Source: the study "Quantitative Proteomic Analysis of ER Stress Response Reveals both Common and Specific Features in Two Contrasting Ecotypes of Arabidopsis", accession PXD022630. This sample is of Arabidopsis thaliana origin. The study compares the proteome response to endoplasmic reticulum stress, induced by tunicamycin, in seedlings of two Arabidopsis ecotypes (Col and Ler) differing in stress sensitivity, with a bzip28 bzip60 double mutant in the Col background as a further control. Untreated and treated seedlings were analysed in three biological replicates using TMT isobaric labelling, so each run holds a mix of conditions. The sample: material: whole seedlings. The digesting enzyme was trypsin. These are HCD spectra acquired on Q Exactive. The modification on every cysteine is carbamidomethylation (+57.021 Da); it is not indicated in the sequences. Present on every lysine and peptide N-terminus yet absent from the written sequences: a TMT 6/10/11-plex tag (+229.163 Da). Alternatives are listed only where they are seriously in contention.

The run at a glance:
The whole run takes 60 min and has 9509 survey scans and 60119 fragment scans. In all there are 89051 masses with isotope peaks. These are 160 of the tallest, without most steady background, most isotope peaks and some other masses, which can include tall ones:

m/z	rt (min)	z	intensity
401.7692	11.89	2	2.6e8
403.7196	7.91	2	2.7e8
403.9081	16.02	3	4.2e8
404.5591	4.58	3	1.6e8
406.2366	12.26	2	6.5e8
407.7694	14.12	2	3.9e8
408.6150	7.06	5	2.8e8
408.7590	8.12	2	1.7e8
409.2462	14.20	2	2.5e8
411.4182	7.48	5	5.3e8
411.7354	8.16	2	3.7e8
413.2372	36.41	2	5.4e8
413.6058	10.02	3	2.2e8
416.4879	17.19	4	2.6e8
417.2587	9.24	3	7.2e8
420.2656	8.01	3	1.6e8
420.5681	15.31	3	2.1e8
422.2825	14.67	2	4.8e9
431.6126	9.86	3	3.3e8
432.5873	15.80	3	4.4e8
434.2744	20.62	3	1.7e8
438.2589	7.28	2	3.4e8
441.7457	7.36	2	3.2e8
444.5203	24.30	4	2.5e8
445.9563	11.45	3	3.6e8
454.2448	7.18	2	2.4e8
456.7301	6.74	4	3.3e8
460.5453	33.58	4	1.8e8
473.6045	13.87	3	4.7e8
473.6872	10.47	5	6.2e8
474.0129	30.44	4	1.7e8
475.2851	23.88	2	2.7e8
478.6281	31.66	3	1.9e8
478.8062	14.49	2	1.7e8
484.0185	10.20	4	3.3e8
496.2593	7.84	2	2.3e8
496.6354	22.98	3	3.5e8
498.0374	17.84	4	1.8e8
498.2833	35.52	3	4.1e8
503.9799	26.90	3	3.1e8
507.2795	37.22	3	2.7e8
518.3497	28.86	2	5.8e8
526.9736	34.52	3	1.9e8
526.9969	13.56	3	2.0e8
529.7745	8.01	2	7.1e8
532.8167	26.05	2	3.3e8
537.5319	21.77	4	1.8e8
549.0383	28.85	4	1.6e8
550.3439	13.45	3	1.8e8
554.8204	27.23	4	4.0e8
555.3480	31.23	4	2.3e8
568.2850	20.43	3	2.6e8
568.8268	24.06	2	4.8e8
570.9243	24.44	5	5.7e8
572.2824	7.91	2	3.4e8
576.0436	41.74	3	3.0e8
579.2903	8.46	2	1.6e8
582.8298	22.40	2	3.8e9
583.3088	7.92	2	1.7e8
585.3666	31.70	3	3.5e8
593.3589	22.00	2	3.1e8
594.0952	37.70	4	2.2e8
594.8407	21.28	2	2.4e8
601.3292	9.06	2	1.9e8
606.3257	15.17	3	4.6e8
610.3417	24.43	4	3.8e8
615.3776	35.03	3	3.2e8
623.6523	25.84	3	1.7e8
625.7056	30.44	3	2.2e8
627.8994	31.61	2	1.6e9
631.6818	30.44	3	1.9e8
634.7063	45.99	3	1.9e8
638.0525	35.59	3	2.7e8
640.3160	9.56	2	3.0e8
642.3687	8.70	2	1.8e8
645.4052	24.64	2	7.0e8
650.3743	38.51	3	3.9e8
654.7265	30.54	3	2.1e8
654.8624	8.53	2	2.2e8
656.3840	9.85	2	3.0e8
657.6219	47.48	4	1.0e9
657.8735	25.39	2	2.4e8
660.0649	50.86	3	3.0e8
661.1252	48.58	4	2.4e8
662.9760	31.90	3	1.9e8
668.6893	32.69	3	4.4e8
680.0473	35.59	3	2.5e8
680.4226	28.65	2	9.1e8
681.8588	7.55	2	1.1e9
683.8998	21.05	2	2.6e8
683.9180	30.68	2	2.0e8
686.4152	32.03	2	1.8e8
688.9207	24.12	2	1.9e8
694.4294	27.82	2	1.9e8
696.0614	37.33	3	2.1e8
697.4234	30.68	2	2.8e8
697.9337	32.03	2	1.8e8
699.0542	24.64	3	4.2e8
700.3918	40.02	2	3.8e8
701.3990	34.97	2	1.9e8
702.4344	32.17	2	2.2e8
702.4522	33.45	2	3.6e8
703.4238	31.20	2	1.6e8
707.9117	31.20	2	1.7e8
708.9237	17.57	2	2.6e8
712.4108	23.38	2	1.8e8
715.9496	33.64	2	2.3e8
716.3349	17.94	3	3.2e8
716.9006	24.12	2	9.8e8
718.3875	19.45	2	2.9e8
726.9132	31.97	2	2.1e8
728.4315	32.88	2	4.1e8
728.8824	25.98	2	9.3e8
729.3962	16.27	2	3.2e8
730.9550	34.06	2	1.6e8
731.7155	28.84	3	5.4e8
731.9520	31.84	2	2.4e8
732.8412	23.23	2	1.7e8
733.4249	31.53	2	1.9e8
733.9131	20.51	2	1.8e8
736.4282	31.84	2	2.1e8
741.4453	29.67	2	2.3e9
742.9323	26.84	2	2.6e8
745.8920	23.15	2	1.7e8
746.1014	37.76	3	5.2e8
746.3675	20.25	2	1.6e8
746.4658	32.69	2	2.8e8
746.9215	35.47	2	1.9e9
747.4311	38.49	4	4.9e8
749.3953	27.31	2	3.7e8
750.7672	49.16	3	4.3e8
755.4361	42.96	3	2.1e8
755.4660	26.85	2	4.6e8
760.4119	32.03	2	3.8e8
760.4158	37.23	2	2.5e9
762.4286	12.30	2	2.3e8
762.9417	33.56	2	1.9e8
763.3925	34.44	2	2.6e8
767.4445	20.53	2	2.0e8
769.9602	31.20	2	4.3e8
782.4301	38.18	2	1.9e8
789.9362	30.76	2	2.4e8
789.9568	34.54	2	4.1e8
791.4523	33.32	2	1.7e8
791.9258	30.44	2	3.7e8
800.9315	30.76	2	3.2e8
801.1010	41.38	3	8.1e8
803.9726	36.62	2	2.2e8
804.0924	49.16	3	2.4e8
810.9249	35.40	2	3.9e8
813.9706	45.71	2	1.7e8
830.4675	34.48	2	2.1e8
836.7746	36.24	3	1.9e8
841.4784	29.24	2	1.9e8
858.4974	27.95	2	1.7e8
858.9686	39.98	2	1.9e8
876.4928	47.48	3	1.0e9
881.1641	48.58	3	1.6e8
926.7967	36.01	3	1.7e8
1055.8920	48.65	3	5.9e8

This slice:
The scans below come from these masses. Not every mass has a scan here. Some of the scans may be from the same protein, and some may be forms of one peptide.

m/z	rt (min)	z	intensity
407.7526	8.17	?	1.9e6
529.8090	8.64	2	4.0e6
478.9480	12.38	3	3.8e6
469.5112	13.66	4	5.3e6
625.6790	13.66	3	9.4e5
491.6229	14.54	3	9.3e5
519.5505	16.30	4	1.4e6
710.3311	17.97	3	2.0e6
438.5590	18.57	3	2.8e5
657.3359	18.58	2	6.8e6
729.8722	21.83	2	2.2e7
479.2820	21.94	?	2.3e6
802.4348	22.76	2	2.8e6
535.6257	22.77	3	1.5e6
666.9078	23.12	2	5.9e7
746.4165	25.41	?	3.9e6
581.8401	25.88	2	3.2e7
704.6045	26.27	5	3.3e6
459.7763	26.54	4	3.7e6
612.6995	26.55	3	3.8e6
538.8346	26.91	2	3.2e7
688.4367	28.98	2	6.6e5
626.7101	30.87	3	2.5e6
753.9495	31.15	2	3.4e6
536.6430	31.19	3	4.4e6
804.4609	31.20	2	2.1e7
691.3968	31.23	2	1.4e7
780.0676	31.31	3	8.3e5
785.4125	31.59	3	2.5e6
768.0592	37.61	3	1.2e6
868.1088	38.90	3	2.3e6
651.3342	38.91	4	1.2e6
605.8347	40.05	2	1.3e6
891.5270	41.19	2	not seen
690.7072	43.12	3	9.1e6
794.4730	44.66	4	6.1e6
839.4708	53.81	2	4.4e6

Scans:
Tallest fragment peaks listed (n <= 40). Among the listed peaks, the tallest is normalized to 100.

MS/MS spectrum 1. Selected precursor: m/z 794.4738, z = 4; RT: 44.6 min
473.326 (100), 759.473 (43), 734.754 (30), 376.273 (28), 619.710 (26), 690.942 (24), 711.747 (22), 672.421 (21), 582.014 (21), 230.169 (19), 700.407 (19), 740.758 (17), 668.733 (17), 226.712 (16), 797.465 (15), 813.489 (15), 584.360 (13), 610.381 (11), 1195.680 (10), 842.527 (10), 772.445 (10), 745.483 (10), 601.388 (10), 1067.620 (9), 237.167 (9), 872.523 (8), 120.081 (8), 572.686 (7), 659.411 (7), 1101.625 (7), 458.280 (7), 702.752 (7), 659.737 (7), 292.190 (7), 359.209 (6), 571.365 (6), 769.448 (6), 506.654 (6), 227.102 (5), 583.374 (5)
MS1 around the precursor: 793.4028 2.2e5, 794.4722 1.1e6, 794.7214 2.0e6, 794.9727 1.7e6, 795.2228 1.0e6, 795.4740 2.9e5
Best candidate: EVIELPIKHPELFESLGIAQPK (confidence 99%)
From: 26S proteasome regulatory subunit 8 homolog B (RPT6B, Q94BQ2) (or a close relative)
Ions assigned: y1 = 376.273, y2 = 473.326, y2^2 = 237.167, y3 = 601.388, y4 = 672.421, y6 = 842.527, b1 = 359.209, b2 = 458.280, b3 = 571.365, b4 = 700.407, b5 = 813.489, b8^2 = 690.942, b9^2 = 759.473, b9^3 = 506.654, b11^2 = 872.523, b11^3 = 582.014, b12^3 = 619.710, b13^3 = 668.733, b14^3 = 711.747, b15^3 = 740.758, b17^2 = 1195.680, b17^3 = 797.465, y3-H2O = 583.374, y3-NH3 = 584.360, y15-H2O^2 = 1067.620, b15-H2O^2 = 1101.625, internal PE = 227.102, imm. F = 120.081, whole tag = 230.169

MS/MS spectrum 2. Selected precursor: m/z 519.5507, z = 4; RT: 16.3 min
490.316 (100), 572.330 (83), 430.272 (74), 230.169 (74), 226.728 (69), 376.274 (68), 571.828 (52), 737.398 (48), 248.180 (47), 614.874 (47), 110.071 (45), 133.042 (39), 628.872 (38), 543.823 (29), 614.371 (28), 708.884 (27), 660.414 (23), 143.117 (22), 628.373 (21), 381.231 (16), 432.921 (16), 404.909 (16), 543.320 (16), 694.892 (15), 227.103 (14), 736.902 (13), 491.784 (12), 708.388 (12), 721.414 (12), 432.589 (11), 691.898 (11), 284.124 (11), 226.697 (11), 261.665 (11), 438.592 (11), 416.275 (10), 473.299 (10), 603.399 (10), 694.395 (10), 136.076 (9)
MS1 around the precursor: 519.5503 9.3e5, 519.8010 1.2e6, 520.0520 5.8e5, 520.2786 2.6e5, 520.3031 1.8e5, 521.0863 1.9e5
Best candidate: NTGKPEGLCGINK (confidence 99%)
From: Cysteine protease XCP2 (XCP2, Q9LM66) (or a close relative)
Ions assigned: y1 = 376.274, y2 = 490.316, y3 = 603.399, y4 = 660.414, b4^2 = 430.272, b6^2 = 543.320, b7^2 = 571.828, b8^2 = 628.373, b9^2 = 708.388, b10^2 = 736.902, internal PEG = 284.124, imm. C(cam) = 133.042, whole tag = 230.169

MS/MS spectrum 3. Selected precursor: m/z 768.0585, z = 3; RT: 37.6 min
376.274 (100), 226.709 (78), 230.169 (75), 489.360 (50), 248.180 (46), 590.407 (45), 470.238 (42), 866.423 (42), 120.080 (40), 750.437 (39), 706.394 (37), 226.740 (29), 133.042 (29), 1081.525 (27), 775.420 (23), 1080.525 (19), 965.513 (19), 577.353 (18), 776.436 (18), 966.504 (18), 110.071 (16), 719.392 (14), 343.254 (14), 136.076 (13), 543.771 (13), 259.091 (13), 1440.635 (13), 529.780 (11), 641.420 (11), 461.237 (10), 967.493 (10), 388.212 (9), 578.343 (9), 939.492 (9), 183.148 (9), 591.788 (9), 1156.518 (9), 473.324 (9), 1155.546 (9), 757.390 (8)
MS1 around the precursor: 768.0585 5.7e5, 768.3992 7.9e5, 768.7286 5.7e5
Best candidate: LSFECVDTEEICTIK (confidence 99%)
From: AAA-type ATPase family protein / ankyrin repeat family protein (At3g24530, Q9C5C7)
Ions assigned: y1 = 376.274, y2 = 489.360, y3 = 590.407, y4 = 750.437, b1 = 343.254, b3 = 577.353, b4 = 706.394, b5 = 866.423, b7 = 1080.525, internal EE = 259.091, imm. F = 120.080, imm. C(cam) = 133.042, whole tag = 230.169

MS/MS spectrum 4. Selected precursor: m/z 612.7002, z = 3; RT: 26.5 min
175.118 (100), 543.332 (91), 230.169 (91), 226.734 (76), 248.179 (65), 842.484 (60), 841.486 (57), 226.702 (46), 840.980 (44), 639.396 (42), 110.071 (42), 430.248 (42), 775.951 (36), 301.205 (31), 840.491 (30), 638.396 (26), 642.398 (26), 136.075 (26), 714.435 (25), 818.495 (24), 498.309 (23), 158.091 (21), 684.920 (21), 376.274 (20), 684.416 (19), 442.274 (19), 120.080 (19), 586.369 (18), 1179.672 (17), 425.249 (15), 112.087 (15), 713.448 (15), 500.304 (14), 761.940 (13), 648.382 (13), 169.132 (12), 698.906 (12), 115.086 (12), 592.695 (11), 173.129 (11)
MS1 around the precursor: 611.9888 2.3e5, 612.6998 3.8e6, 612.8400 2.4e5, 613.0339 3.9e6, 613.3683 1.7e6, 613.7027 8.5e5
Best candidate: AIEVAETVRPVPGLR (confidence 98%)
From: Large ribosomal subunit protein bL19cy (At5g47190, Q8RXX5)
Ions assigned: y1 = 175.118, y4 = 442.274, y6 = 638.396, b1 = 301.205, b3 = 543.332, b4 = 642.398, b5 = 713.448, b6 = 842.484, b10^2 = 648.382, y1-NH3 = 158.091, y4-NH3 = 425.249, imm. R-NH3 = 112.087, whole tag = 230.169

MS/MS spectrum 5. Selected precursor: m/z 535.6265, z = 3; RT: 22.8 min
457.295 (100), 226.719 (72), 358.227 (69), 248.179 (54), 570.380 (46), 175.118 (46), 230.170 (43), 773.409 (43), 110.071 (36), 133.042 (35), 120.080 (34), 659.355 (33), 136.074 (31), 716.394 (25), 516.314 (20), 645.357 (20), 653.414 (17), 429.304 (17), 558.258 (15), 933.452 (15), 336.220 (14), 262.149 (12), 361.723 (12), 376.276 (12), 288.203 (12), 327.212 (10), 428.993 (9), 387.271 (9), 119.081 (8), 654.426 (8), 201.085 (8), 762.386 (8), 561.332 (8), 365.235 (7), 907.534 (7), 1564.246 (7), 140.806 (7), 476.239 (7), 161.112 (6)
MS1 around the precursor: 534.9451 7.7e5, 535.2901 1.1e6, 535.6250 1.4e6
Best candidate: QVLTCGAEEVIR picked at isotope +1 (confidence 99%)
From: WD repeat-containing protein 26 homolog (WDR26, Q9FNN2)
Ions assigned: y1 = 175.118, y2 = 288.203, y3 = 387.271, y4 = 516.314, y5 = 645.357, y6 = 716.394, y7 = 773.409, y8 = 933.452, b1 = 358.227, b2 = 457.295, b3 = 570.380, b4-H2O = 653.414, a2 = 429.304, internal AE = 201.085, imm. C(cam) = 133.042, whole tag = 230.170, b4-H2O isotope = 654.426

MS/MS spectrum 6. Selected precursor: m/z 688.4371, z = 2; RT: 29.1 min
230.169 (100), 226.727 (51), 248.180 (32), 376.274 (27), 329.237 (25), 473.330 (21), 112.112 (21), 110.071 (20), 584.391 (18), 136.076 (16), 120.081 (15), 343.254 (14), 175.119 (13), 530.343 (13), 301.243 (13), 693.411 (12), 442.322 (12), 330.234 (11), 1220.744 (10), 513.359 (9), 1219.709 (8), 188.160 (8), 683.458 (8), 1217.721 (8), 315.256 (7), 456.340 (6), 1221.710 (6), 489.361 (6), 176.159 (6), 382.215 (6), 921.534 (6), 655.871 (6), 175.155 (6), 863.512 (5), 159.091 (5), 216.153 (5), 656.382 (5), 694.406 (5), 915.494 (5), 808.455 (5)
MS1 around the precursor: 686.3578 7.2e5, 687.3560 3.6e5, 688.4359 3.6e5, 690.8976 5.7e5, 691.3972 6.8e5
Best candidate: VLAAVYGPK (confidence 99%)
From: Exosome complex exonuclease RRP46 homolog (RRP46, Q9LX74)
Ions assigned: y1 = 376.274, y2 = 473.330, y3 = 530.343, y4 = 693.411, y6 = 863.512, b1 = 329.237, b2 = 442.322, b3 = 513.359, b4 = 584.391, b5 = 683.458, a1 = 301.243, imm. Y = 136.076, whole tag = 230.169, y4 isotope = 694.406

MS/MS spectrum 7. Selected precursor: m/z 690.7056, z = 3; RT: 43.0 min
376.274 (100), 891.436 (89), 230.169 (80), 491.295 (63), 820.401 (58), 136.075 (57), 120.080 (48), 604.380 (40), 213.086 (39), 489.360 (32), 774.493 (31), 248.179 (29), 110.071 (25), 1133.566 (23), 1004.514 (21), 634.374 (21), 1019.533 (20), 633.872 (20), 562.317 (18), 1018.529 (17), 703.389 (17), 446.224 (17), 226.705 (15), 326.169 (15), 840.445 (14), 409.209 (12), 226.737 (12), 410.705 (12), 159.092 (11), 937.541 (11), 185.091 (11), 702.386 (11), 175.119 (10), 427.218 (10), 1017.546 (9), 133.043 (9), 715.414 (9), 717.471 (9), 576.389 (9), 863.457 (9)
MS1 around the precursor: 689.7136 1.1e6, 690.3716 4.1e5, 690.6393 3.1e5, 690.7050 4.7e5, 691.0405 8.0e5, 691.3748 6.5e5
Best candidate: FNAEEAIEYGLIDK (confidence 99%)
From: ATP-dependent Clp protease proteolytic subunit-related protein 2, chloroplastic (CLPR2, Q9XJ36)
Ions assigned: y1 = 376.274, y3 = 604.380, y4 = 717.471, y5 = 774.493, y6 = 937.541, b3 = 562.317, b5 = 820.401, b6 = 891.436, b7 = 1004.514, b8 = 1133.566, imm. F = 120.080, imm. Y = 136.075, whole tag = 230.169

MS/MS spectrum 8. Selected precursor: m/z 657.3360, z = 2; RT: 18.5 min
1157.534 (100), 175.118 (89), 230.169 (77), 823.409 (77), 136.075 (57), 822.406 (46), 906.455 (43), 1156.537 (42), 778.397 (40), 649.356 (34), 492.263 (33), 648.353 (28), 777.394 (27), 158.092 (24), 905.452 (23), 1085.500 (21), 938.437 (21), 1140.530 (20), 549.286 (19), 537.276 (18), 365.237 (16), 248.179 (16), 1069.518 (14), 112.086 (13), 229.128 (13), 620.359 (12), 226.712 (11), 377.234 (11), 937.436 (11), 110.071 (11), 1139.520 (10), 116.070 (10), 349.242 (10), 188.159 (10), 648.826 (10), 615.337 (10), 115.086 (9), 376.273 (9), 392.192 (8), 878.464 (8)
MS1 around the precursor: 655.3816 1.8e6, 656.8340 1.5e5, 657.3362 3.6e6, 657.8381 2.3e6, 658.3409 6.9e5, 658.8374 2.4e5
Best candidate: FDGVEQYAR (confidence 99%)
From: NAD(P)-binding Rossmann-fold superfamily protein (At4g09750, Q9SZ91)
Ions assigned: y1 = 175.118, y4 = 537.276, y7 = 822.406, y8 = 937.436, b1 = 377.234, b2 = 492.263, b3 = 549.286, b4 = 648.353, b5 = 777.394, b6 = 905.452, y1-NH3 = 158.092, y2-NH3 = 229.128, y3-NH3 = 392.192, a1 = 349.242, a4 = 620.359, precursor-NH3^2 = 648.826, imm. R-NH3 = 112.086, imm. Y = 136.075, whole tag = 230.169

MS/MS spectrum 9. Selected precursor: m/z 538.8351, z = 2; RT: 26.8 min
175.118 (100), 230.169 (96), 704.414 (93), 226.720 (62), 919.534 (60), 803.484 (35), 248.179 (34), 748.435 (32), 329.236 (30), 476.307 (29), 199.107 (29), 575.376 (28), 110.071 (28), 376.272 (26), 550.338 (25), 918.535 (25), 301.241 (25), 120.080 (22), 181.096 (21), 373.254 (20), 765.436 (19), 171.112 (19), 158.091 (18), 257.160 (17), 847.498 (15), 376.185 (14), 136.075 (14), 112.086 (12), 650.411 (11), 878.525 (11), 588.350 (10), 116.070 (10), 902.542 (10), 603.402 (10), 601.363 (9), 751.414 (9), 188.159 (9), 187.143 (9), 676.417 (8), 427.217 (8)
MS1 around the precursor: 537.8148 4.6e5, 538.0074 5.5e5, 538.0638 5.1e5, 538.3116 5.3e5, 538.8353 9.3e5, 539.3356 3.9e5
Best candidate: VFVEVVR (confidence 99%)
From: Putative gamma-glutamylcyclotransferase (AXX17_At5g37160, A0A178U7K5)
Ions assigned: y1 = 175.118, y3 = 373.254, y5 = 601.363, y6 = 748.435, b1 = 329.236, b2 = 476.307, b3 = 575.376, b4 = 704.414, b5 = 803.484, b6 = 902.542, y1-NH3 = 158.091, y2-NH3 = 257.160, a1 = 301.241, a4 = 676.417, internal FVE = 376.185, imm. R-NH3 = 112.086, imm. F = 120.080, whole tag = 230.169

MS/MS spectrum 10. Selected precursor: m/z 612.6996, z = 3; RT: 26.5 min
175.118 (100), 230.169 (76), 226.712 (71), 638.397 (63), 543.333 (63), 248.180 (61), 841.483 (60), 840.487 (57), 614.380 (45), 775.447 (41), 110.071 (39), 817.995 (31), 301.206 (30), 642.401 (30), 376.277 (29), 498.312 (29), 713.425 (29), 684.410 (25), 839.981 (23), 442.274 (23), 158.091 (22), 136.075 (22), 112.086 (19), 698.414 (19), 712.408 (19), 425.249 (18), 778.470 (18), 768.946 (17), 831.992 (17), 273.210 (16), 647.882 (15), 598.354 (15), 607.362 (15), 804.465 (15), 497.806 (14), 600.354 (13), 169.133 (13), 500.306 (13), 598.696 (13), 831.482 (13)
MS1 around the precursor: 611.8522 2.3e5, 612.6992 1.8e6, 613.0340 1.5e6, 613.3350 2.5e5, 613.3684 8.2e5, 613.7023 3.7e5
The same precursor as scan 4 and at about the same time. Recurring here: scan 4's b1, b3, b4, y1, y4 and y6.
Best candidate: AIEVAETVRPVPGLR (confidence 99%)
From: Large ribosomal subunit protein bL19cy (At5g47190, Q8RXX5)
Ions assigned: y1 = 175.118, y4 = 442.274, y6 = 638.397, y9^2 = 497.806, b1 = 301.206, b3 = 543.333, b4 = 642.401, b5 = 713.425, b14^2 = 831.482, y1-NH3 = 158.091, y4-NH3 = 425.249, a1 = 273.210, imm. R-NH3 = 112.086, whole tag = 230.169, b14^2 isotope = 831.992

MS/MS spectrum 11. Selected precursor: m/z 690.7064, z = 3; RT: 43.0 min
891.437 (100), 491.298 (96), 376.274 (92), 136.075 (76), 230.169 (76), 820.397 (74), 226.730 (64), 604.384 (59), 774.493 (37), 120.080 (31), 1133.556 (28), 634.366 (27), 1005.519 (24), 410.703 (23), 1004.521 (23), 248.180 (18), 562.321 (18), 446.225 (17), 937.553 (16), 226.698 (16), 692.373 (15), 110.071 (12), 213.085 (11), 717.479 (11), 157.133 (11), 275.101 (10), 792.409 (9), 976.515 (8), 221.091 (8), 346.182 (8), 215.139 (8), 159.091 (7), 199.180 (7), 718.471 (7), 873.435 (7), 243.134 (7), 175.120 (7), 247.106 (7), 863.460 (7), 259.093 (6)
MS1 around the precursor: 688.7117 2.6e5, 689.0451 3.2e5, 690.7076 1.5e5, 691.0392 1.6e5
The same precursor as scan 7 and at about the same time. Shared peaks include that scan's b6, b7, b8, y1, y3, y4, y5 and y6.
Best candidate: FNAEEAIEYGLIDK (confidence 99%)
From: ATP-dependent Clp protease proteolytic subunit-related protein 2, chloroplastic (CLPR2, Q9XJ36)
Ions assigned: y1 = 376.274, y3 = 604.384, y4 = 717.479, y5 = 774.493, y6 = 937.553, b3 = 562.321, b5 = 820.397, b6 = 891.437, b7 = 1004.521, b8 = 1133.556, b6-H2O = 873.435, a5 = 792.409, a7 = 976.515, internal IE-CO = 215.139, internal YG = 221.091, internal IE = 243.134, internal EE = 259.093, imm. F = 120.080, imm. Y = 136.075, whole tag = 230.169, y4 isotope = 718.471, b7 isotope = 1005.519

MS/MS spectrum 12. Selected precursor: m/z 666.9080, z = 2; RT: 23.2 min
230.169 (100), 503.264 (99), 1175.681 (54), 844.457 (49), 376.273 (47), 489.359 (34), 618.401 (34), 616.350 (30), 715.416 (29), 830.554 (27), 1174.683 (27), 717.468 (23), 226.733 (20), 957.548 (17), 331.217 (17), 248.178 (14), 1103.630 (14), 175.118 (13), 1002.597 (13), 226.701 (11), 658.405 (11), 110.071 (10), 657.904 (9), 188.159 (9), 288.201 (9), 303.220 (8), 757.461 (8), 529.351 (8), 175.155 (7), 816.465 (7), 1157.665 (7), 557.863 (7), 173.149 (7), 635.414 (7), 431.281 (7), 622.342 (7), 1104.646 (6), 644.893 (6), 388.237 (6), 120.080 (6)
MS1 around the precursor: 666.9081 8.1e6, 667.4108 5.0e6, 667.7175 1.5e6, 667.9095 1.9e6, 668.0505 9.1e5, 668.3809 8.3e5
Best candidate: TGDIVEIK (confidence 99%)
From: Large ribosomal subunit protein bL19cy (At5g47190, Q8RXX5) (or a close relative)
Ions assigned: y1 = 376.273, y2 = 489.359, y3 = 618.401, y4 = 717.468, y5 = 830.554, y7 = 1002.597, b1 = 331.217, b2 = 388.237, b3 = 503.264, b4 = 616.350, b5 = 715.416, b6 = 844.457, b7 = 957.548, a1 = 303.220, a6 = 816.465, precursor-H2O^2 = 657.904, whole tag = 230.169, precursor-H2O^2 isotope = 658.405

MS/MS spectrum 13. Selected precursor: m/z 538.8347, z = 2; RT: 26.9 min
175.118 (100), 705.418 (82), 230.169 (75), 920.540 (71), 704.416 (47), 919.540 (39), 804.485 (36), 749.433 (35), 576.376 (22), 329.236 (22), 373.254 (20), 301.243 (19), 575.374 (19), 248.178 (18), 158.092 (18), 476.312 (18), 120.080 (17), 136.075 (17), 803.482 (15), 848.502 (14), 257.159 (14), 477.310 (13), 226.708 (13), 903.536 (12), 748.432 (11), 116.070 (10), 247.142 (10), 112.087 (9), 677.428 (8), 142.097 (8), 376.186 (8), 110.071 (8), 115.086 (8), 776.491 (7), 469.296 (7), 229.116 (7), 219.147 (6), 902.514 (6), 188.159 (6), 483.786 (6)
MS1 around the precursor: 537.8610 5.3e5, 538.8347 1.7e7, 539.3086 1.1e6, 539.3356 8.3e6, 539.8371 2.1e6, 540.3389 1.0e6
Same precursor as scan 9 and at about the same time. The peaks in common include that scan's b1, b3, b4, b5, y1, y3 and y6.
Best candidate: VFVEVVR (confidence 99%)
From: Putative gamma-glutamylcyclotransferase (AXX17_At5g37160, A0A178U7K5)
Ions assigned: y1 = 175.118, y3 = 373.254, y6 = 748.432, b1 = 329.236, b3 = 575.374, b4 = 704.416, b5 = 803.482, y1-NH3 = 158.092, y2-NH3 = 257.159, a1 = 301.243, internal FVE = 376.186, imm. R-NH3 = 112.087, imm. F = 120.080, whole tag = 230.169

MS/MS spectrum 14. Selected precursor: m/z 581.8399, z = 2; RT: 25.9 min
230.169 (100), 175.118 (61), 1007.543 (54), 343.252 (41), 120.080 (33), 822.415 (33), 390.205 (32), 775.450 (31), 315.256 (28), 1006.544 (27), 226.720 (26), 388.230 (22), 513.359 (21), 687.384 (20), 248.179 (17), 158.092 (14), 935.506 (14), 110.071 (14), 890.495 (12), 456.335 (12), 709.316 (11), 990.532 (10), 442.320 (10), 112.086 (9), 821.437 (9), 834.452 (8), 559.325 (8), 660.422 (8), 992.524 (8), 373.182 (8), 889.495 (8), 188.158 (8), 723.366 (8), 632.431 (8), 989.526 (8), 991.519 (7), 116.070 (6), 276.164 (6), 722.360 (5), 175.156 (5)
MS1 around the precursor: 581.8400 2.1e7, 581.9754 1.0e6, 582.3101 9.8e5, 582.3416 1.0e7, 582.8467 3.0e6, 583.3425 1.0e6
Best candidate: not identified
Seems to contain ions of: IIGFDNTR (2+), giving y1 = 175.118, y2 = 276.164, y3 = 390.205, b2 = 456.335, b3 = 513.359, b4 = 660.422, y6 = 709.316, b5 = 775.450, y7 = 822.415, b6 = 889.495

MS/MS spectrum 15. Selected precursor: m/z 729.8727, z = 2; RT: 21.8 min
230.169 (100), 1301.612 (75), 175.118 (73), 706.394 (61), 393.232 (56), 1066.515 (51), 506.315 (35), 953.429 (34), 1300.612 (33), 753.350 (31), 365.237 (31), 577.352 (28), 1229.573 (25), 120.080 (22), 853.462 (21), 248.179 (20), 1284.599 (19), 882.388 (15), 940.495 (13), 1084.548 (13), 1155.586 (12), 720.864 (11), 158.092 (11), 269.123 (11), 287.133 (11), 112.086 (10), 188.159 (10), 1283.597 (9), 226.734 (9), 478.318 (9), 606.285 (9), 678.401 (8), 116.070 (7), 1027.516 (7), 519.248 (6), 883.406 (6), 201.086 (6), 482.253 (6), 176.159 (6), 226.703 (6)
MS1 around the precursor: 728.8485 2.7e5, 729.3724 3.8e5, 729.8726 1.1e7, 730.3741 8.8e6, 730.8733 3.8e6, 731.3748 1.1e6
Best candidate: YLAEFSSGAER (confidence 99%)
From: 14-3-3-like protein GF14 epsilon (GRF10, P48347)
Ions assigned: y1 = 175.118, y5 = 519.248, y6 = 606.285, y7 = 753.350, y8 = 882.388, y9 = 953.429, y10 = 1066.515, b1 = 393.232, b2 = 506.315, b3 = 577.352, b4 = 706.394, b5 = 853.462, b6 = 940.495, b7 = 1027.516, b8 = 1084.548, b9 = 1155.586, y1-NH3 = 158.092, y2-NH3 = 287.133, a1 = 365.237, a2 = 478.318, a4 = 678.401, precursor-H2O^2 = 720.864, internal AE = 201.086, imm. R-NH3 = 112.086, imm. F = 120.080, whole tag = 230.169

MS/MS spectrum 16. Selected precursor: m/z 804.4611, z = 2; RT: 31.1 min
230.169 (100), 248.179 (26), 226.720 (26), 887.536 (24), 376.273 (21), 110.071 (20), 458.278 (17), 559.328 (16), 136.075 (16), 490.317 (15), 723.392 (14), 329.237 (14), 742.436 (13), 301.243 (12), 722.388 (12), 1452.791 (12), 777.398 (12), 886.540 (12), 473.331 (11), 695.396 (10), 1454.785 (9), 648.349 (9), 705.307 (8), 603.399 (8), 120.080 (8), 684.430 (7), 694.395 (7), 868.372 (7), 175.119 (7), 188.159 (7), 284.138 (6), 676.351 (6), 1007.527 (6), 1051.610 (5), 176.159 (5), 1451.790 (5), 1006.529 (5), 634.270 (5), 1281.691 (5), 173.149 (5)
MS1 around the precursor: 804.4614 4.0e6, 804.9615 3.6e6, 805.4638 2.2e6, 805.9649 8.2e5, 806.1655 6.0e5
Best candidate: VETYPWINK (confidence 99%)
From: Putative gamma-glutamylcyclotransferase (AXX17_At5g37160, A0A178U7K5)
Ions assigned: y1 = 376.273, y2 = 490.317, y3 = 603.399, b1 = 329.237, b2 = 458.278, b3 = 559.328, b4 = 722.388, a1 = 301.243, a4 = 694.395, imm. Y = 136.075, whole tag = 230.169

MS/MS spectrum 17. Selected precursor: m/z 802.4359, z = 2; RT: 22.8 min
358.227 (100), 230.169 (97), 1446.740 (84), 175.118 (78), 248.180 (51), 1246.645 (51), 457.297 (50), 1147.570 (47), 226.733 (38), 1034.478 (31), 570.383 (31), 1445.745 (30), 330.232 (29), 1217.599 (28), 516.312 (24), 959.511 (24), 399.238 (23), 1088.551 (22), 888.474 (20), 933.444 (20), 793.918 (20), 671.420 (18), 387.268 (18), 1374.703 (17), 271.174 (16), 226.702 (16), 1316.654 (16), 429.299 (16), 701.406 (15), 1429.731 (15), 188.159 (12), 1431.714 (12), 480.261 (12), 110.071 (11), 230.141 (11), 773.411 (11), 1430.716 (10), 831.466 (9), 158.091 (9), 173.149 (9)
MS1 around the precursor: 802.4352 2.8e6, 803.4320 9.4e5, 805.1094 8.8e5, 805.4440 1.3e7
Best candidate: QVLTCGAEEVIR (confidence 99%)
From: WD repeat-containing protein 26 homolog (WDR26, Q9FNN2)
Ions assigned: y1 = 175.118, y3 = 387.268, y4 = 516.312, y7 = 773.411, y8 = 933.444, y9 = 1034.478, y10 = 1147.570, y11 = 1246.645, b1 = 358.227, b2 = 457.297, b3 = 570.383, b4 = 671.420, b5 = 831.466, b6 = 888.474, b7 = 959.511, b8 = 1088.551, b9 = 1217.599, b10 = 1316.654, b11 = 1429.731, y1-NH3 = 158.091, y2-NH3 = 271.174, a1 = 330.232, a2 = 429.299, precursor-NH3^2 = 793.918, whole tag = 230.169, b11 isotope = 1430.716, b11 2nd isotope = 1431.714

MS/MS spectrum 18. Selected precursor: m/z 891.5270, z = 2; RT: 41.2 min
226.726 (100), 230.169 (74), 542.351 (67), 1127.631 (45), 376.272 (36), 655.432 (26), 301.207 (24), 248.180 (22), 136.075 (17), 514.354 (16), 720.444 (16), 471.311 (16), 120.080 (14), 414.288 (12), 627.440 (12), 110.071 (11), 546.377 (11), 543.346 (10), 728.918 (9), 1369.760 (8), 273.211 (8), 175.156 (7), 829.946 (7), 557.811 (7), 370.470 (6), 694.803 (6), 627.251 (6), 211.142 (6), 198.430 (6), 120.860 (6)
Best candidate: AIGAIPYFSSGLK (confidence 99%)
From: Probable phosphoglucomutase, cytoplasmic 1 (At1g23190, O49299)
Ions assigned: y1 = 376.272, y3 = 546.377, y5 = 720.444, y8 = 1127.631, b1 = 301.207, b2 = 414.288, b3 = 471.311, b4 = 542.351, b5 = 655.432, a1 = 273.211, a4 = 514.354, a5 = 627.440, internal IP = 211.142, imm. F = 120.080, imm. Y = 136.075, whole tag = 230.169, b4 isotope = 543.346

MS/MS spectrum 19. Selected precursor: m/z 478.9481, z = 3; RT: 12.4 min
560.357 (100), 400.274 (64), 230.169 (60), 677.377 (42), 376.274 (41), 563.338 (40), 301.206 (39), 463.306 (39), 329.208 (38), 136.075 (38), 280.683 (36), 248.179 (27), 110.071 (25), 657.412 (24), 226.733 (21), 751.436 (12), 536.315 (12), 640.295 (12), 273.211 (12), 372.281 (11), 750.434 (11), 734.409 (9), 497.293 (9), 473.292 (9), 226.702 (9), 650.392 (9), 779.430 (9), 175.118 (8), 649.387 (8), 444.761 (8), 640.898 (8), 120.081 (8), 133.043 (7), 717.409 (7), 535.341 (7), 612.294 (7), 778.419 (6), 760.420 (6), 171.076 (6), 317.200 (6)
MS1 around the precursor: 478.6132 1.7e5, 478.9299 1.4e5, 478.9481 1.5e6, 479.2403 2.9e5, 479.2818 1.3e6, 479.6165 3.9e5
Best candidate: AVYNTPPSK (confidence 99%)
From: Photosynthetic NDH subunit of subcomplex B 2, chloroplastic (PNSB2, Q94AQ8)
Ions assigned: y1 = 376.274, y2 = 463.306, y3 = 560.357, y3^2 = 280.683, y4 = 657.412, y4^2 = 329.208, b1 = 301.206, b2 = 400.274, b3 = 563.338, b4 = 677.377, b5 = 778.419, b5-H2O = 760.420, a1 = 273.211, a2 = 372.281, a3 = 535.341, a4 = 649.387, a5 = 750.434, imm. Y = 136.075, whole tag = 230.169

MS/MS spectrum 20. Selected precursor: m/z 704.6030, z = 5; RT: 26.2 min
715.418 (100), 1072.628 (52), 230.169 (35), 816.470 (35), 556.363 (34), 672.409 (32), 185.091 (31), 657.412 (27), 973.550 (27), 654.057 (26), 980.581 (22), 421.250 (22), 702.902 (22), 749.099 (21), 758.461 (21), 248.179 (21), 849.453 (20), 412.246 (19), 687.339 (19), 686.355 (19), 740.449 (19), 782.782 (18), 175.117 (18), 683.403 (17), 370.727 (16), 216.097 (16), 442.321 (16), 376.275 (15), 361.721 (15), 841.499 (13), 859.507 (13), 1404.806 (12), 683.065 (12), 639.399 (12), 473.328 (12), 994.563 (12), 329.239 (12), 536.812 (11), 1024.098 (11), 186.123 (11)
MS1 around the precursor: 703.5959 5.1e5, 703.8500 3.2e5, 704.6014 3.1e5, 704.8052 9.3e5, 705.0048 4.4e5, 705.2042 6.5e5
Best candidate: none found

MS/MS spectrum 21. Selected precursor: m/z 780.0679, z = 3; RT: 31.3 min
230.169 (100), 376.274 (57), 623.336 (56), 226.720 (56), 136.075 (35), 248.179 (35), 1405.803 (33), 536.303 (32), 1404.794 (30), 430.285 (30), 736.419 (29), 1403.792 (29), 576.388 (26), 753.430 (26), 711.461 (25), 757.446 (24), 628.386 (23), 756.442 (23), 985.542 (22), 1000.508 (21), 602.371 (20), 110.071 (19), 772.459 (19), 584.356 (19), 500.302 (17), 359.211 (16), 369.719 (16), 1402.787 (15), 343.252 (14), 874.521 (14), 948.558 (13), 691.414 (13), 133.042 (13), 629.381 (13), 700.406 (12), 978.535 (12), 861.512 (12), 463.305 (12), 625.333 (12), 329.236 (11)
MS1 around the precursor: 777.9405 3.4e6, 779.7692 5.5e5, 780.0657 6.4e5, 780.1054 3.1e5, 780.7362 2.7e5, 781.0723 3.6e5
Best candidate: VTPTQEDCTVELLSCK (confidence 99%)
From: DUF1997 family protein, putative (DUF1997) (At4g31115, B3H5W4)
Ions assigned: y1 = 376.274, y2 = 536.303, y3 = 623.336, y4 = 736.419, y6 = 978.535, b1 = 329.236, b2 = 430.285, b4 = 628.386, b5 = 756.442, b7 = 1000.508, imm. C(cam) = 133.042, whole tag = 230.169, b4 isotope = 629.381

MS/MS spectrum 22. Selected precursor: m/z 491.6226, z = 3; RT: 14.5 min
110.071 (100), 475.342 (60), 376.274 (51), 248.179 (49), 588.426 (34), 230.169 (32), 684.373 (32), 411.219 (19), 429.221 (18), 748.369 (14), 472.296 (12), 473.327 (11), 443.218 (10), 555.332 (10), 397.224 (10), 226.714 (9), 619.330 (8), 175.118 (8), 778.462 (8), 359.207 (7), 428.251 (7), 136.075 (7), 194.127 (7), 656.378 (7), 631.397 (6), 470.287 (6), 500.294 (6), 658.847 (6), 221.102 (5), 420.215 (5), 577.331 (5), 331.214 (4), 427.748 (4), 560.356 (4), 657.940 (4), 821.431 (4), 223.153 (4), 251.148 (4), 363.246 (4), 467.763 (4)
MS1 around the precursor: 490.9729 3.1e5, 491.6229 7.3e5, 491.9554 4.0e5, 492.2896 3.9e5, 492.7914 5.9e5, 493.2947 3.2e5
Best candidate: ELM[Oxidation]EHLVK (confidence 99%)
From: Probable phosphoglucomutase, cytoplasmic 1 (At1g23190, O49299)
Ions assigned: y1 = 376.274, y2 = 475.342, y3 = 588.426, y4^2 = 363.246, b1 = 359.207, b2 = 472.296, b3 = 619.330, b4 = 748.369, b5^2 = 443.218, b3-CH4SO = 555.332, b4-CH4SO = 684.373, b5-CH4SO = 821.431, a1 = 331.214, precursor-CH4SO^3 = 470.287, internal HL-CO = 223.153, internal HL = 251.148, imm. H = 110.071, whole tag = 230.169

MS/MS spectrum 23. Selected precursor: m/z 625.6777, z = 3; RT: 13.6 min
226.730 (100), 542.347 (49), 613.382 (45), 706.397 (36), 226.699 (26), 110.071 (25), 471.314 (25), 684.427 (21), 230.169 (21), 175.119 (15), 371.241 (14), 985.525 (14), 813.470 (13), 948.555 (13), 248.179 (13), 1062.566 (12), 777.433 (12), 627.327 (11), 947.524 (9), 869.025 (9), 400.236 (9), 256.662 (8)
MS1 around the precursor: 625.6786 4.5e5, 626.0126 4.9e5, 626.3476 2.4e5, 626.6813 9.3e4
Best candidate: AAVAAAEN[Deamidated]GLAPTHPVR (confidence 90%)
From: 14-3-3-like protein GF14 epsilon (GRF10, P48347)
Ions assigned: y1 = 175.119, y3 = 371.241, y6 = 706.397, y7 = 777.433, y9 = 947.524, y10 = 1062.566, b3 = 471.314, b4 = 542.347, b5 = 613.382, b6 = 684.427, b7 = 813.470, b9 = 985.525, imm. H = 110.071, whole tag = 230.169

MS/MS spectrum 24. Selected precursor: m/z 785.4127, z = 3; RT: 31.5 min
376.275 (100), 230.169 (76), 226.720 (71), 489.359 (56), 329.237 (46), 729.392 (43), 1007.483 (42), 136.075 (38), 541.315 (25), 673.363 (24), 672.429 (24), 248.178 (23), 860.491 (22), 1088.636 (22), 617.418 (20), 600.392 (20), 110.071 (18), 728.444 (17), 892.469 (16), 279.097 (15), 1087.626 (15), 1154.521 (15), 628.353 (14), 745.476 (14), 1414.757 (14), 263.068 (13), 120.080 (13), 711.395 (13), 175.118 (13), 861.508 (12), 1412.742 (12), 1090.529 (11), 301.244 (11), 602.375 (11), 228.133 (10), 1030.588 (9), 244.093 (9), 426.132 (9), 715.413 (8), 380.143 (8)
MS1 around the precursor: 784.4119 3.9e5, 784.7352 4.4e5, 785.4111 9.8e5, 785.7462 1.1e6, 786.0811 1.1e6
Best candidate: VPDSTYDM[Oxidation]IGGLDQQIK (confidence 99%)
From: 26S proteasome regulatory subunit 8 homolog B (RPT6B, Q94BQ2) (or a close relative)
Ions assigned: y1 = 376.275, y2 = 489.359, y3 = 617.418, y4 = 745.476, y5 = 860.491, y8 = 1087.626, b1 = 329.237, b3 = 541.315, b4 = 628.353, b5 = 729.392, b6 = 892.469, b7 = 1007.483, b8 = 1154.521, y3-NH3 = 600.392, y4-NH3 = 728.444, b5-H2O = 711.395, b8-CH4SO = 1090.529, a1 = 301.244, internal IGG = 228.133, internal DQ = 244.093, internal DM[Oxidation] = 263.068, internal YD = 279.097, internal TYD = 380.143, internal YDM[Oxidation] = 426.132, imm. Y = 136.075, whole tag = 230.169, y5 isotope = 861.508

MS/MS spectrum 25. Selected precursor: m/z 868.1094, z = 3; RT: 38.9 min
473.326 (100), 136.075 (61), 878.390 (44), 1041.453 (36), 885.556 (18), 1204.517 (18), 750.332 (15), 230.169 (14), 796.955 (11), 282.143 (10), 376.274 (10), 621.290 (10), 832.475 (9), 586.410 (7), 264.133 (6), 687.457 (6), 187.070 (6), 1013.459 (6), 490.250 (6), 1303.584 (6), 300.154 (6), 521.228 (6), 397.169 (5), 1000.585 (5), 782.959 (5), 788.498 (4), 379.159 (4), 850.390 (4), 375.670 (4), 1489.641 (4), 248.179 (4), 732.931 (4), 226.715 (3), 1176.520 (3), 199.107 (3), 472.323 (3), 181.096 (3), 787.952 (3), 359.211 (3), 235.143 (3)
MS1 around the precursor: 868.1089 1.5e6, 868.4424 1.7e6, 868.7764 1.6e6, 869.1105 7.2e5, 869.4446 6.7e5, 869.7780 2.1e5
Best candidate: EMMEQYYVGEIDPTTIPK (confidence 99%)
From: Cytochrome b5 isoform B (CYTB5-B, O48845)
Ions assigned: y1 = 376.274, y2 = 473.326, y3 = 586.410, y4 = 687.457, y5 = 788.498, y6 = 885.556, y7 = 1000.585, b1 = 359.211, b2 = 490.250, b3 = 621.290, b4 = 750.332, b5 = 878.390, b6 = 1041.453, b7 = 1204.517, b8 = 1303.584, b10 = 1489.641, a5 = 850.390, a6 = 1013.459, a7 = 1176.520, internal PT-H2O = 181.096, internal GE = 187.070, internal PT = 199.107, internal GEI-H2O = 282.143, internal GEI = 300.154, imm. Y = 136.075, whole tag = 230.169

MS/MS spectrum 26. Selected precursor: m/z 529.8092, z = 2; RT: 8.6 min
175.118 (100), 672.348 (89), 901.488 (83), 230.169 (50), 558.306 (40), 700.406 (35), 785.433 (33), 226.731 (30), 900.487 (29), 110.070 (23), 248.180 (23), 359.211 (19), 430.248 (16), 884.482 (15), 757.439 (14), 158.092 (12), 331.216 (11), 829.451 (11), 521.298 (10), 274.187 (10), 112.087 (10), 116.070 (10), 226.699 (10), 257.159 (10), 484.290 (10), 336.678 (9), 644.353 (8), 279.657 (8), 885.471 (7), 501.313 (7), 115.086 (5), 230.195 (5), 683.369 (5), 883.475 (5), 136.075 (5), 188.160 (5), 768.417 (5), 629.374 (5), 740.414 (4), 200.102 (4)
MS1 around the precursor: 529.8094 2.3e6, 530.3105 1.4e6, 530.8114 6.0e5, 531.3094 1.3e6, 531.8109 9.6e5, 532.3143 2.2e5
Best candidate: EAQNLVR (confidence 99%)
From: At1g69680/T6C23_12 (At1g69680, Q94C15)
Ions assigned: y1 = 175.118, y2 = 274.187, y4 = 501.313, y5 = 629.374, y6 = 700.406, b1 = 359.211, b2 = 430.248, b3 = 558.306, b4 = 672.348, b5 = 785.433, y1-NH3 = 158.092, y2-NH3 = 257.159, y4-NH3 = 484.290, a1 = 331.216, a4 = 644.353, a5 = 757.439, precursor-NH3^2 = 521.298, internal AQ = 200.102, imm. R-NH3 = 112.087, whole tag = 230.169

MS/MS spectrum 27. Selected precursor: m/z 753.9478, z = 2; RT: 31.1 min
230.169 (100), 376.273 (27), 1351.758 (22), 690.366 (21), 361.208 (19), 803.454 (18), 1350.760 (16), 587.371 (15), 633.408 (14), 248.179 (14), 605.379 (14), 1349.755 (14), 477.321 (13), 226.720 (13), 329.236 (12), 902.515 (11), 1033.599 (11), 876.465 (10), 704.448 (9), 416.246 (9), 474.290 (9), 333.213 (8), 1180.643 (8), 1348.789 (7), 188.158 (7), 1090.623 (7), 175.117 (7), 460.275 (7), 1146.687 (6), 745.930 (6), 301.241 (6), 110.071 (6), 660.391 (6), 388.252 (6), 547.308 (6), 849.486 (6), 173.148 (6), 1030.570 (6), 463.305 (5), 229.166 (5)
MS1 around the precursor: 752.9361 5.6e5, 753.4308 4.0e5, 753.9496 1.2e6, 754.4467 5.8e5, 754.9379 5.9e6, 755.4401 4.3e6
Best candidate: MISELVQTK (confidence 99%)
From: hypothetical protein (AXX17_At1g16490, A0A178WMX5)
Ions assigned: y1 = 376.273, y2 = 477.321, y3 = 605.379, y4 = 704.448, y7 = 1033.599, y8 = 1146.687, b1 = 361.208, b2 = 474.290, b4 = 690.366, b5 = 803.454, b6 = 902.515, b7 = 1030.570, y3-H2O = 587.371, a1 = 333.213, whole tag = 230.169
Another precursor seems to contribute: VMSLTDGLSK (2+), giving b2 = 460.275, y2 = 463.305, b3 = 547.308, y4 = 633.408, b4 = 660.391, y6 = 849.486, b6 = 876.465, y9 = 1180.643

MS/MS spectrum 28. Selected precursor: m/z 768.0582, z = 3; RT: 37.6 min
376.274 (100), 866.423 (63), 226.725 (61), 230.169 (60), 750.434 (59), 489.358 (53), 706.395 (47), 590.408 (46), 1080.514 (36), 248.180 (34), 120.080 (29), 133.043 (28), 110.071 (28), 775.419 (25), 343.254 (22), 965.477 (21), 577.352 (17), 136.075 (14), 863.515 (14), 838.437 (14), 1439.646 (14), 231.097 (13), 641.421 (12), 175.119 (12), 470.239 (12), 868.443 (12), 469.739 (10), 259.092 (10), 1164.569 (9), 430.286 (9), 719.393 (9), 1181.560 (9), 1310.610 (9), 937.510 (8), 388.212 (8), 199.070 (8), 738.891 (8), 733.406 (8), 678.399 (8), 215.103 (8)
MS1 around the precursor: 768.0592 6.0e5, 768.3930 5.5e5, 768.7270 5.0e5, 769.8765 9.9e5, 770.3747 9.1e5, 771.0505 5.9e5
The same precursor as scan 3 and at about the same time. Shared peaks include scan 3's b3, b4, b5, b7, y1, y2, y3 and y4.
Best candidate: LSFECVDTEEICTIK (confidence 99%)
From: AAA-type ATPase family protein / ankyrin repeat family protein (At3g24530, Q9C5C7)
Ions assigned: y1 = 376.274, y2 = 489.358, y3 = 590.408, y4 = 750.434, y5 = 863.515, b1 = 343.254, b2 = 430.286, b3 = 577.352, b4 = 706.395, b5 = 866.423, b6 = 965.477, b7 = 1080.514, b8 = 1181.560, b9 = 1310.610, b10 = 1439.646, y4-NH3 = 733.406, a4 = 678.399, a5 = 838.437, internal VD = 215.103, internal TE = 231.097, internal EE = 259.092, imm. F = 120.080, imm. C(cam) = 133.043, whole tag = 230.169

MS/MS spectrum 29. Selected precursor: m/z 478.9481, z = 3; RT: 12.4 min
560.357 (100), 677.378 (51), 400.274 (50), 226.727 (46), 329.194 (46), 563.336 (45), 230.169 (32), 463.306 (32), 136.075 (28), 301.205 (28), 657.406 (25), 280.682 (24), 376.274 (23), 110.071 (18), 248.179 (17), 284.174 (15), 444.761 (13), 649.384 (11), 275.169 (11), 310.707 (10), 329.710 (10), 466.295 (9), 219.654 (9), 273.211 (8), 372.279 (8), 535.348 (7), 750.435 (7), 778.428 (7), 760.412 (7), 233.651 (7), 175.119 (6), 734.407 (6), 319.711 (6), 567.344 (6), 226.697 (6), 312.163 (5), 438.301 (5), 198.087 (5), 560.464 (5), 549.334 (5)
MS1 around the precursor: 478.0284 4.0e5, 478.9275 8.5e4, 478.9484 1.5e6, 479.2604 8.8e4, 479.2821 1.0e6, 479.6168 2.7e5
Same precursor as scan 19 and at about the same time. Shared peaks include scan 19's b3, b4, b5, y1, y2, y3, y3^2 and y4.
Best candidate: AVYNTPPSK (confidence 99%)
From: Photosynthetic NDH subunit of subcomplex B 2, chloroplastic (PNSB2, Q94AQ8)
Ions assigned: y1 = 376.274, y2 = 463.306, y3 = 560.357, y3^2 = 280.682, y4 = 657.406, b1 = 301.205, b2 = 400.274, b3 = 563.336, b4 = 677.378, b5 = 778.428, b5-H2O = 760.412, a1 = 273.211, a2 = 372.279, a4 = 649.384, a5 = 750.435, imm. Y = 136.075, whole tag = 230.169

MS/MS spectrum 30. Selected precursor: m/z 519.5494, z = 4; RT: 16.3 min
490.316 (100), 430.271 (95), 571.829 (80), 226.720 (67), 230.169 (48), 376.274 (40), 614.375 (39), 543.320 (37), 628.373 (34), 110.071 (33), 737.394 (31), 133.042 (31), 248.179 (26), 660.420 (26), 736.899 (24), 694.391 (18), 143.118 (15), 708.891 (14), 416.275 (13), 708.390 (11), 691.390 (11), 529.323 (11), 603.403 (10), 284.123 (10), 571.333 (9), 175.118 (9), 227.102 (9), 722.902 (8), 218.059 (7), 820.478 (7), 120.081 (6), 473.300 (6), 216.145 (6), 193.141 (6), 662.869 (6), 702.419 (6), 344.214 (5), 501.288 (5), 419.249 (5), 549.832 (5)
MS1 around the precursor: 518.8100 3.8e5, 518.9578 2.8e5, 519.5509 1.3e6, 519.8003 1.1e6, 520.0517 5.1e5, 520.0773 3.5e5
Same precursor as scan 2 and at about the same time. Shared peaks include that scan's b7^2, b8^2, b9^2, b10^2, y1, y2, y3 and y4.
Best candidate: NTGKPEGLCGINK (confidence 99%)
From: Cysteine protease XCP2 (XCP2, Q9LM66) (or a close relative)
Ions assigned: y1 = 376.274, y2 = 490.316, y3 = 603.403, y4 = 660.420, b1 = 344.214, b4^2 = 430.271, b6^2 = 543.320, b7^2 = 571.829, b8^2 = 628.373, b9^2 = 708.390, b10^2 = 736.899, y2-NH3 = 473.300, internal CG = 218.059, internal PE = 227.102, internal PEG = 284.123, imm. C(cam) = 133.042, whole tag = 230.169, b9^2 isotope = 708.891, b10^2 isotope = 737.394

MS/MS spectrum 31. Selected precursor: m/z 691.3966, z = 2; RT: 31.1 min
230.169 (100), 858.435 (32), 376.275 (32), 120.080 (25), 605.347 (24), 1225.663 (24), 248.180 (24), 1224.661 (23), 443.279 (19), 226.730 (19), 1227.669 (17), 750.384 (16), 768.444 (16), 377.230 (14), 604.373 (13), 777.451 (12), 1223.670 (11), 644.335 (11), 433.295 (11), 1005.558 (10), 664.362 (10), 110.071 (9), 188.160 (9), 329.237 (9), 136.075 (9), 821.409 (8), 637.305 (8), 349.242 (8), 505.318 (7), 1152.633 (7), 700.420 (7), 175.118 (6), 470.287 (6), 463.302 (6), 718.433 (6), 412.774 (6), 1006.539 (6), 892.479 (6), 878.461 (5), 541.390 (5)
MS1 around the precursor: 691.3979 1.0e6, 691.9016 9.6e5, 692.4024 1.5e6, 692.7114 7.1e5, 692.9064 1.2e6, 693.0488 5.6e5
Best candidate: FLDLCQK (confidence 99%)
From: Peptidyl-prolyl cis-trans isomerase CYP21-4 (CYP21-4, Q9C835)
Ions assigned: y1 = 376.275, y3 = 664.362, y4 = 777.451, y5 = 892.479, y6 = 1005.558, b3 = 605.347, b4 = 718.433, b5 = 878.461, b4-H2O = 700.420, a1 = 349.242, imm. F = 120.080, whole tag = 230.169

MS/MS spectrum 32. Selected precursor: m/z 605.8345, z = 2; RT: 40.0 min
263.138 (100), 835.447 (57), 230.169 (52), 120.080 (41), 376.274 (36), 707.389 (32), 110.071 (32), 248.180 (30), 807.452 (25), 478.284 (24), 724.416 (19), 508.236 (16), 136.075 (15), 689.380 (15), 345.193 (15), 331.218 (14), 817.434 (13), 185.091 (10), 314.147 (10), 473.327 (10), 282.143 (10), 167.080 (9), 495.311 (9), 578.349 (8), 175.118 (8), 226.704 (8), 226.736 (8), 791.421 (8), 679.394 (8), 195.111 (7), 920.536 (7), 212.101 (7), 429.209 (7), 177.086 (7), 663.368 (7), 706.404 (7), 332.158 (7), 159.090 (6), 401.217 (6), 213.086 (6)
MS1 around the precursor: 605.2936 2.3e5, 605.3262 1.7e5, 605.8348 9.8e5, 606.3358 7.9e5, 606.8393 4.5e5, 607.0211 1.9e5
Best candidate: no reliable match

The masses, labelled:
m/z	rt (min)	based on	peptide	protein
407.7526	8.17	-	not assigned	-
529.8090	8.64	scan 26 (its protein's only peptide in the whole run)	EAQNLVR	At1g69680/T6C23_12 (Q94C15) (rests on one peptide)
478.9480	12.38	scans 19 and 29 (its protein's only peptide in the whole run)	AVYNTPPSK	PNSB2 (rests on one peptide)
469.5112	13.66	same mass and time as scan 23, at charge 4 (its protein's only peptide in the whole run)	AAVAAAEN[Deamidated]GLAPTHPVR	GRF10 (rests on one peptide)
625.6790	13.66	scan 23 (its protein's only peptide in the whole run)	AAVAAAEN[Deamidated]GLAPTHPVR	GRF10 (rests on one peptide)
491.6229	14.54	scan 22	ELM[Oxidation]EHLVK	At1g23190
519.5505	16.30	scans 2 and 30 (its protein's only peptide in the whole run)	NTGKPEGLCGINK	XCP2 (or a close relative) (rests on one peptide)
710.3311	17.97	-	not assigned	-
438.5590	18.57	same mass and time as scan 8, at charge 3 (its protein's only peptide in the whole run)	FDGVEQYAR	NAD(P)-binding Rossmann-fold superfamily protein (Q9SZ91) (rests on one peptide)
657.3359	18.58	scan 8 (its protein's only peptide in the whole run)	FDGVEQYAR	NAD(P)-binding Rossmann-fold superfamily protein (Q9SZ91) (rests on one peptide)
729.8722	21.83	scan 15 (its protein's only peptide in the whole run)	YLAEFSSGAER	GRF10 (rests on one peptide)
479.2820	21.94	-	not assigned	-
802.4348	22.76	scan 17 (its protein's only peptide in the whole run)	QVLTCGAEEVIR	WDR26 (rests on one peptide)
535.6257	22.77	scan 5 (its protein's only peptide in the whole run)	QVLTCGAEEVIR picked at isotope +1	WDR26 (rests on one peptide)
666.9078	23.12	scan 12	TGDIVEIK	At5g47190 (or a close relative)
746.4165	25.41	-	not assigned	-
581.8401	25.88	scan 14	not assigned	-
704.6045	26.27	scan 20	not assigned	-
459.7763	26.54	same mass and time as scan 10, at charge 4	AIEVAETVRPVPGLR	At5g47190
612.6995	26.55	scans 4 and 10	AIEVAETVRPVPGLR	At5g47190
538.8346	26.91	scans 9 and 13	VFVEVVR	Putative gamma-glutamylcyclotransferase (A0A178U7K5)
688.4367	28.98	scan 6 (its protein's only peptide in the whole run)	VLAAVYGPK	RRP46 (rests on one peptide)
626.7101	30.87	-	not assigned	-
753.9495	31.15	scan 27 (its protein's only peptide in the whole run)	MISELVQTK	hypothetical protein (A0A178WMX5) (rests on one peptide)
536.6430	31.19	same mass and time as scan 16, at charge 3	VETYPWINK	Putative gamma-glutamylcyclotransferase (A0A178U7K5)
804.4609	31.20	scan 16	VETYPWINK	Putative gamma-glutamylcyclotransferase (A0A178U7K5)
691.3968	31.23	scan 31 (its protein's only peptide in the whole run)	FLDLCQK	CYP21-4 (rests on one peptide)
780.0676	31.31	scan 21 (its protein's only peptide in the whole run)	VTPTQEDCTVELLSCK	DUF1997 family protein, putative (DUF1997) (B3H5W4) (rests on one peptide)
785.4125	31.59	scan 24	VPDSTYDM[Oxidation]IGGLDQQIK	RPT6B (or a close relative)
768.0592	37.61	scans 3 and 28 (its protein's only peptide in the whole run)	LSFECVDTEEICTIK	AAA-type ATPase family protein / ankyrin repeat family protein (Q9C5C7) (rests on one peptide)
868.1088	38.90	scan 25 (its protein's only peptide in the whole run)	EMMEQYYVGEIDPTTIPK	CYTB5-B (rests on one peptide)
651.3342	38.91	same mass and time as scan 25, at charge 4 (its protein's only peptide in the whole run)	EMMEQYYVGEIDPTTIPK	CYTB5-B (rests on one peptide)
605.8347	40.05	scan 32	not assigned	-
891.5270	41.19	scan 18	AIGAIPYFSSGLK	At1g23190
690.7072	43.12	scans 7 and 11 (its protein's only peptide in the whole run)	FNAEEAIEYGLIDK	CLPR2 (rests on one peptide)
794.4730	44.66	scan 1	EVIELPIKHPELFESLGIAQPK	RPT6B (or a close relative)
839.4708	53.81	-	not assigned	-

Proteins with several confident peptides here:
- Scans 1 and 24: 2 peptides of 26S proteasome regulatory subunit 8 homolog B (RPT6B, Q94BQ2). These scans cover residues 155-171 and 175-196 of its 419 residues. Each could also come from a close relative.
- Scans 4, 10 and 12: 2 peptides of Large ribosomal subunit protein bL19cy (At5g47190, Q8RXX5). These scans cover residues 126-148 of its 229 residues. 1 of the peptides could also come from a close relative.
- Scans 9, 13 and 16: 2 peptides of Putative gamma-glutamylcyclotransferase (AXX17_At5g37160, A0A178U7K5). These scans cover residues 90-96 and 105-113 of its 172 residues.
- Scans 15 and 23: 2 peptides of 14-3-3-like protein GF14 epsilon (GRF10, P48347). These scans cover residues 132-142 and 155-171 of its 254 residues.
- Scans 18 and 22: 2 peptides of Probable phosphoglucomutase, cytoplasmic 1 (At1g23190, O49299). These scans cover residues 327-339 and 460-467 of its 583 residues.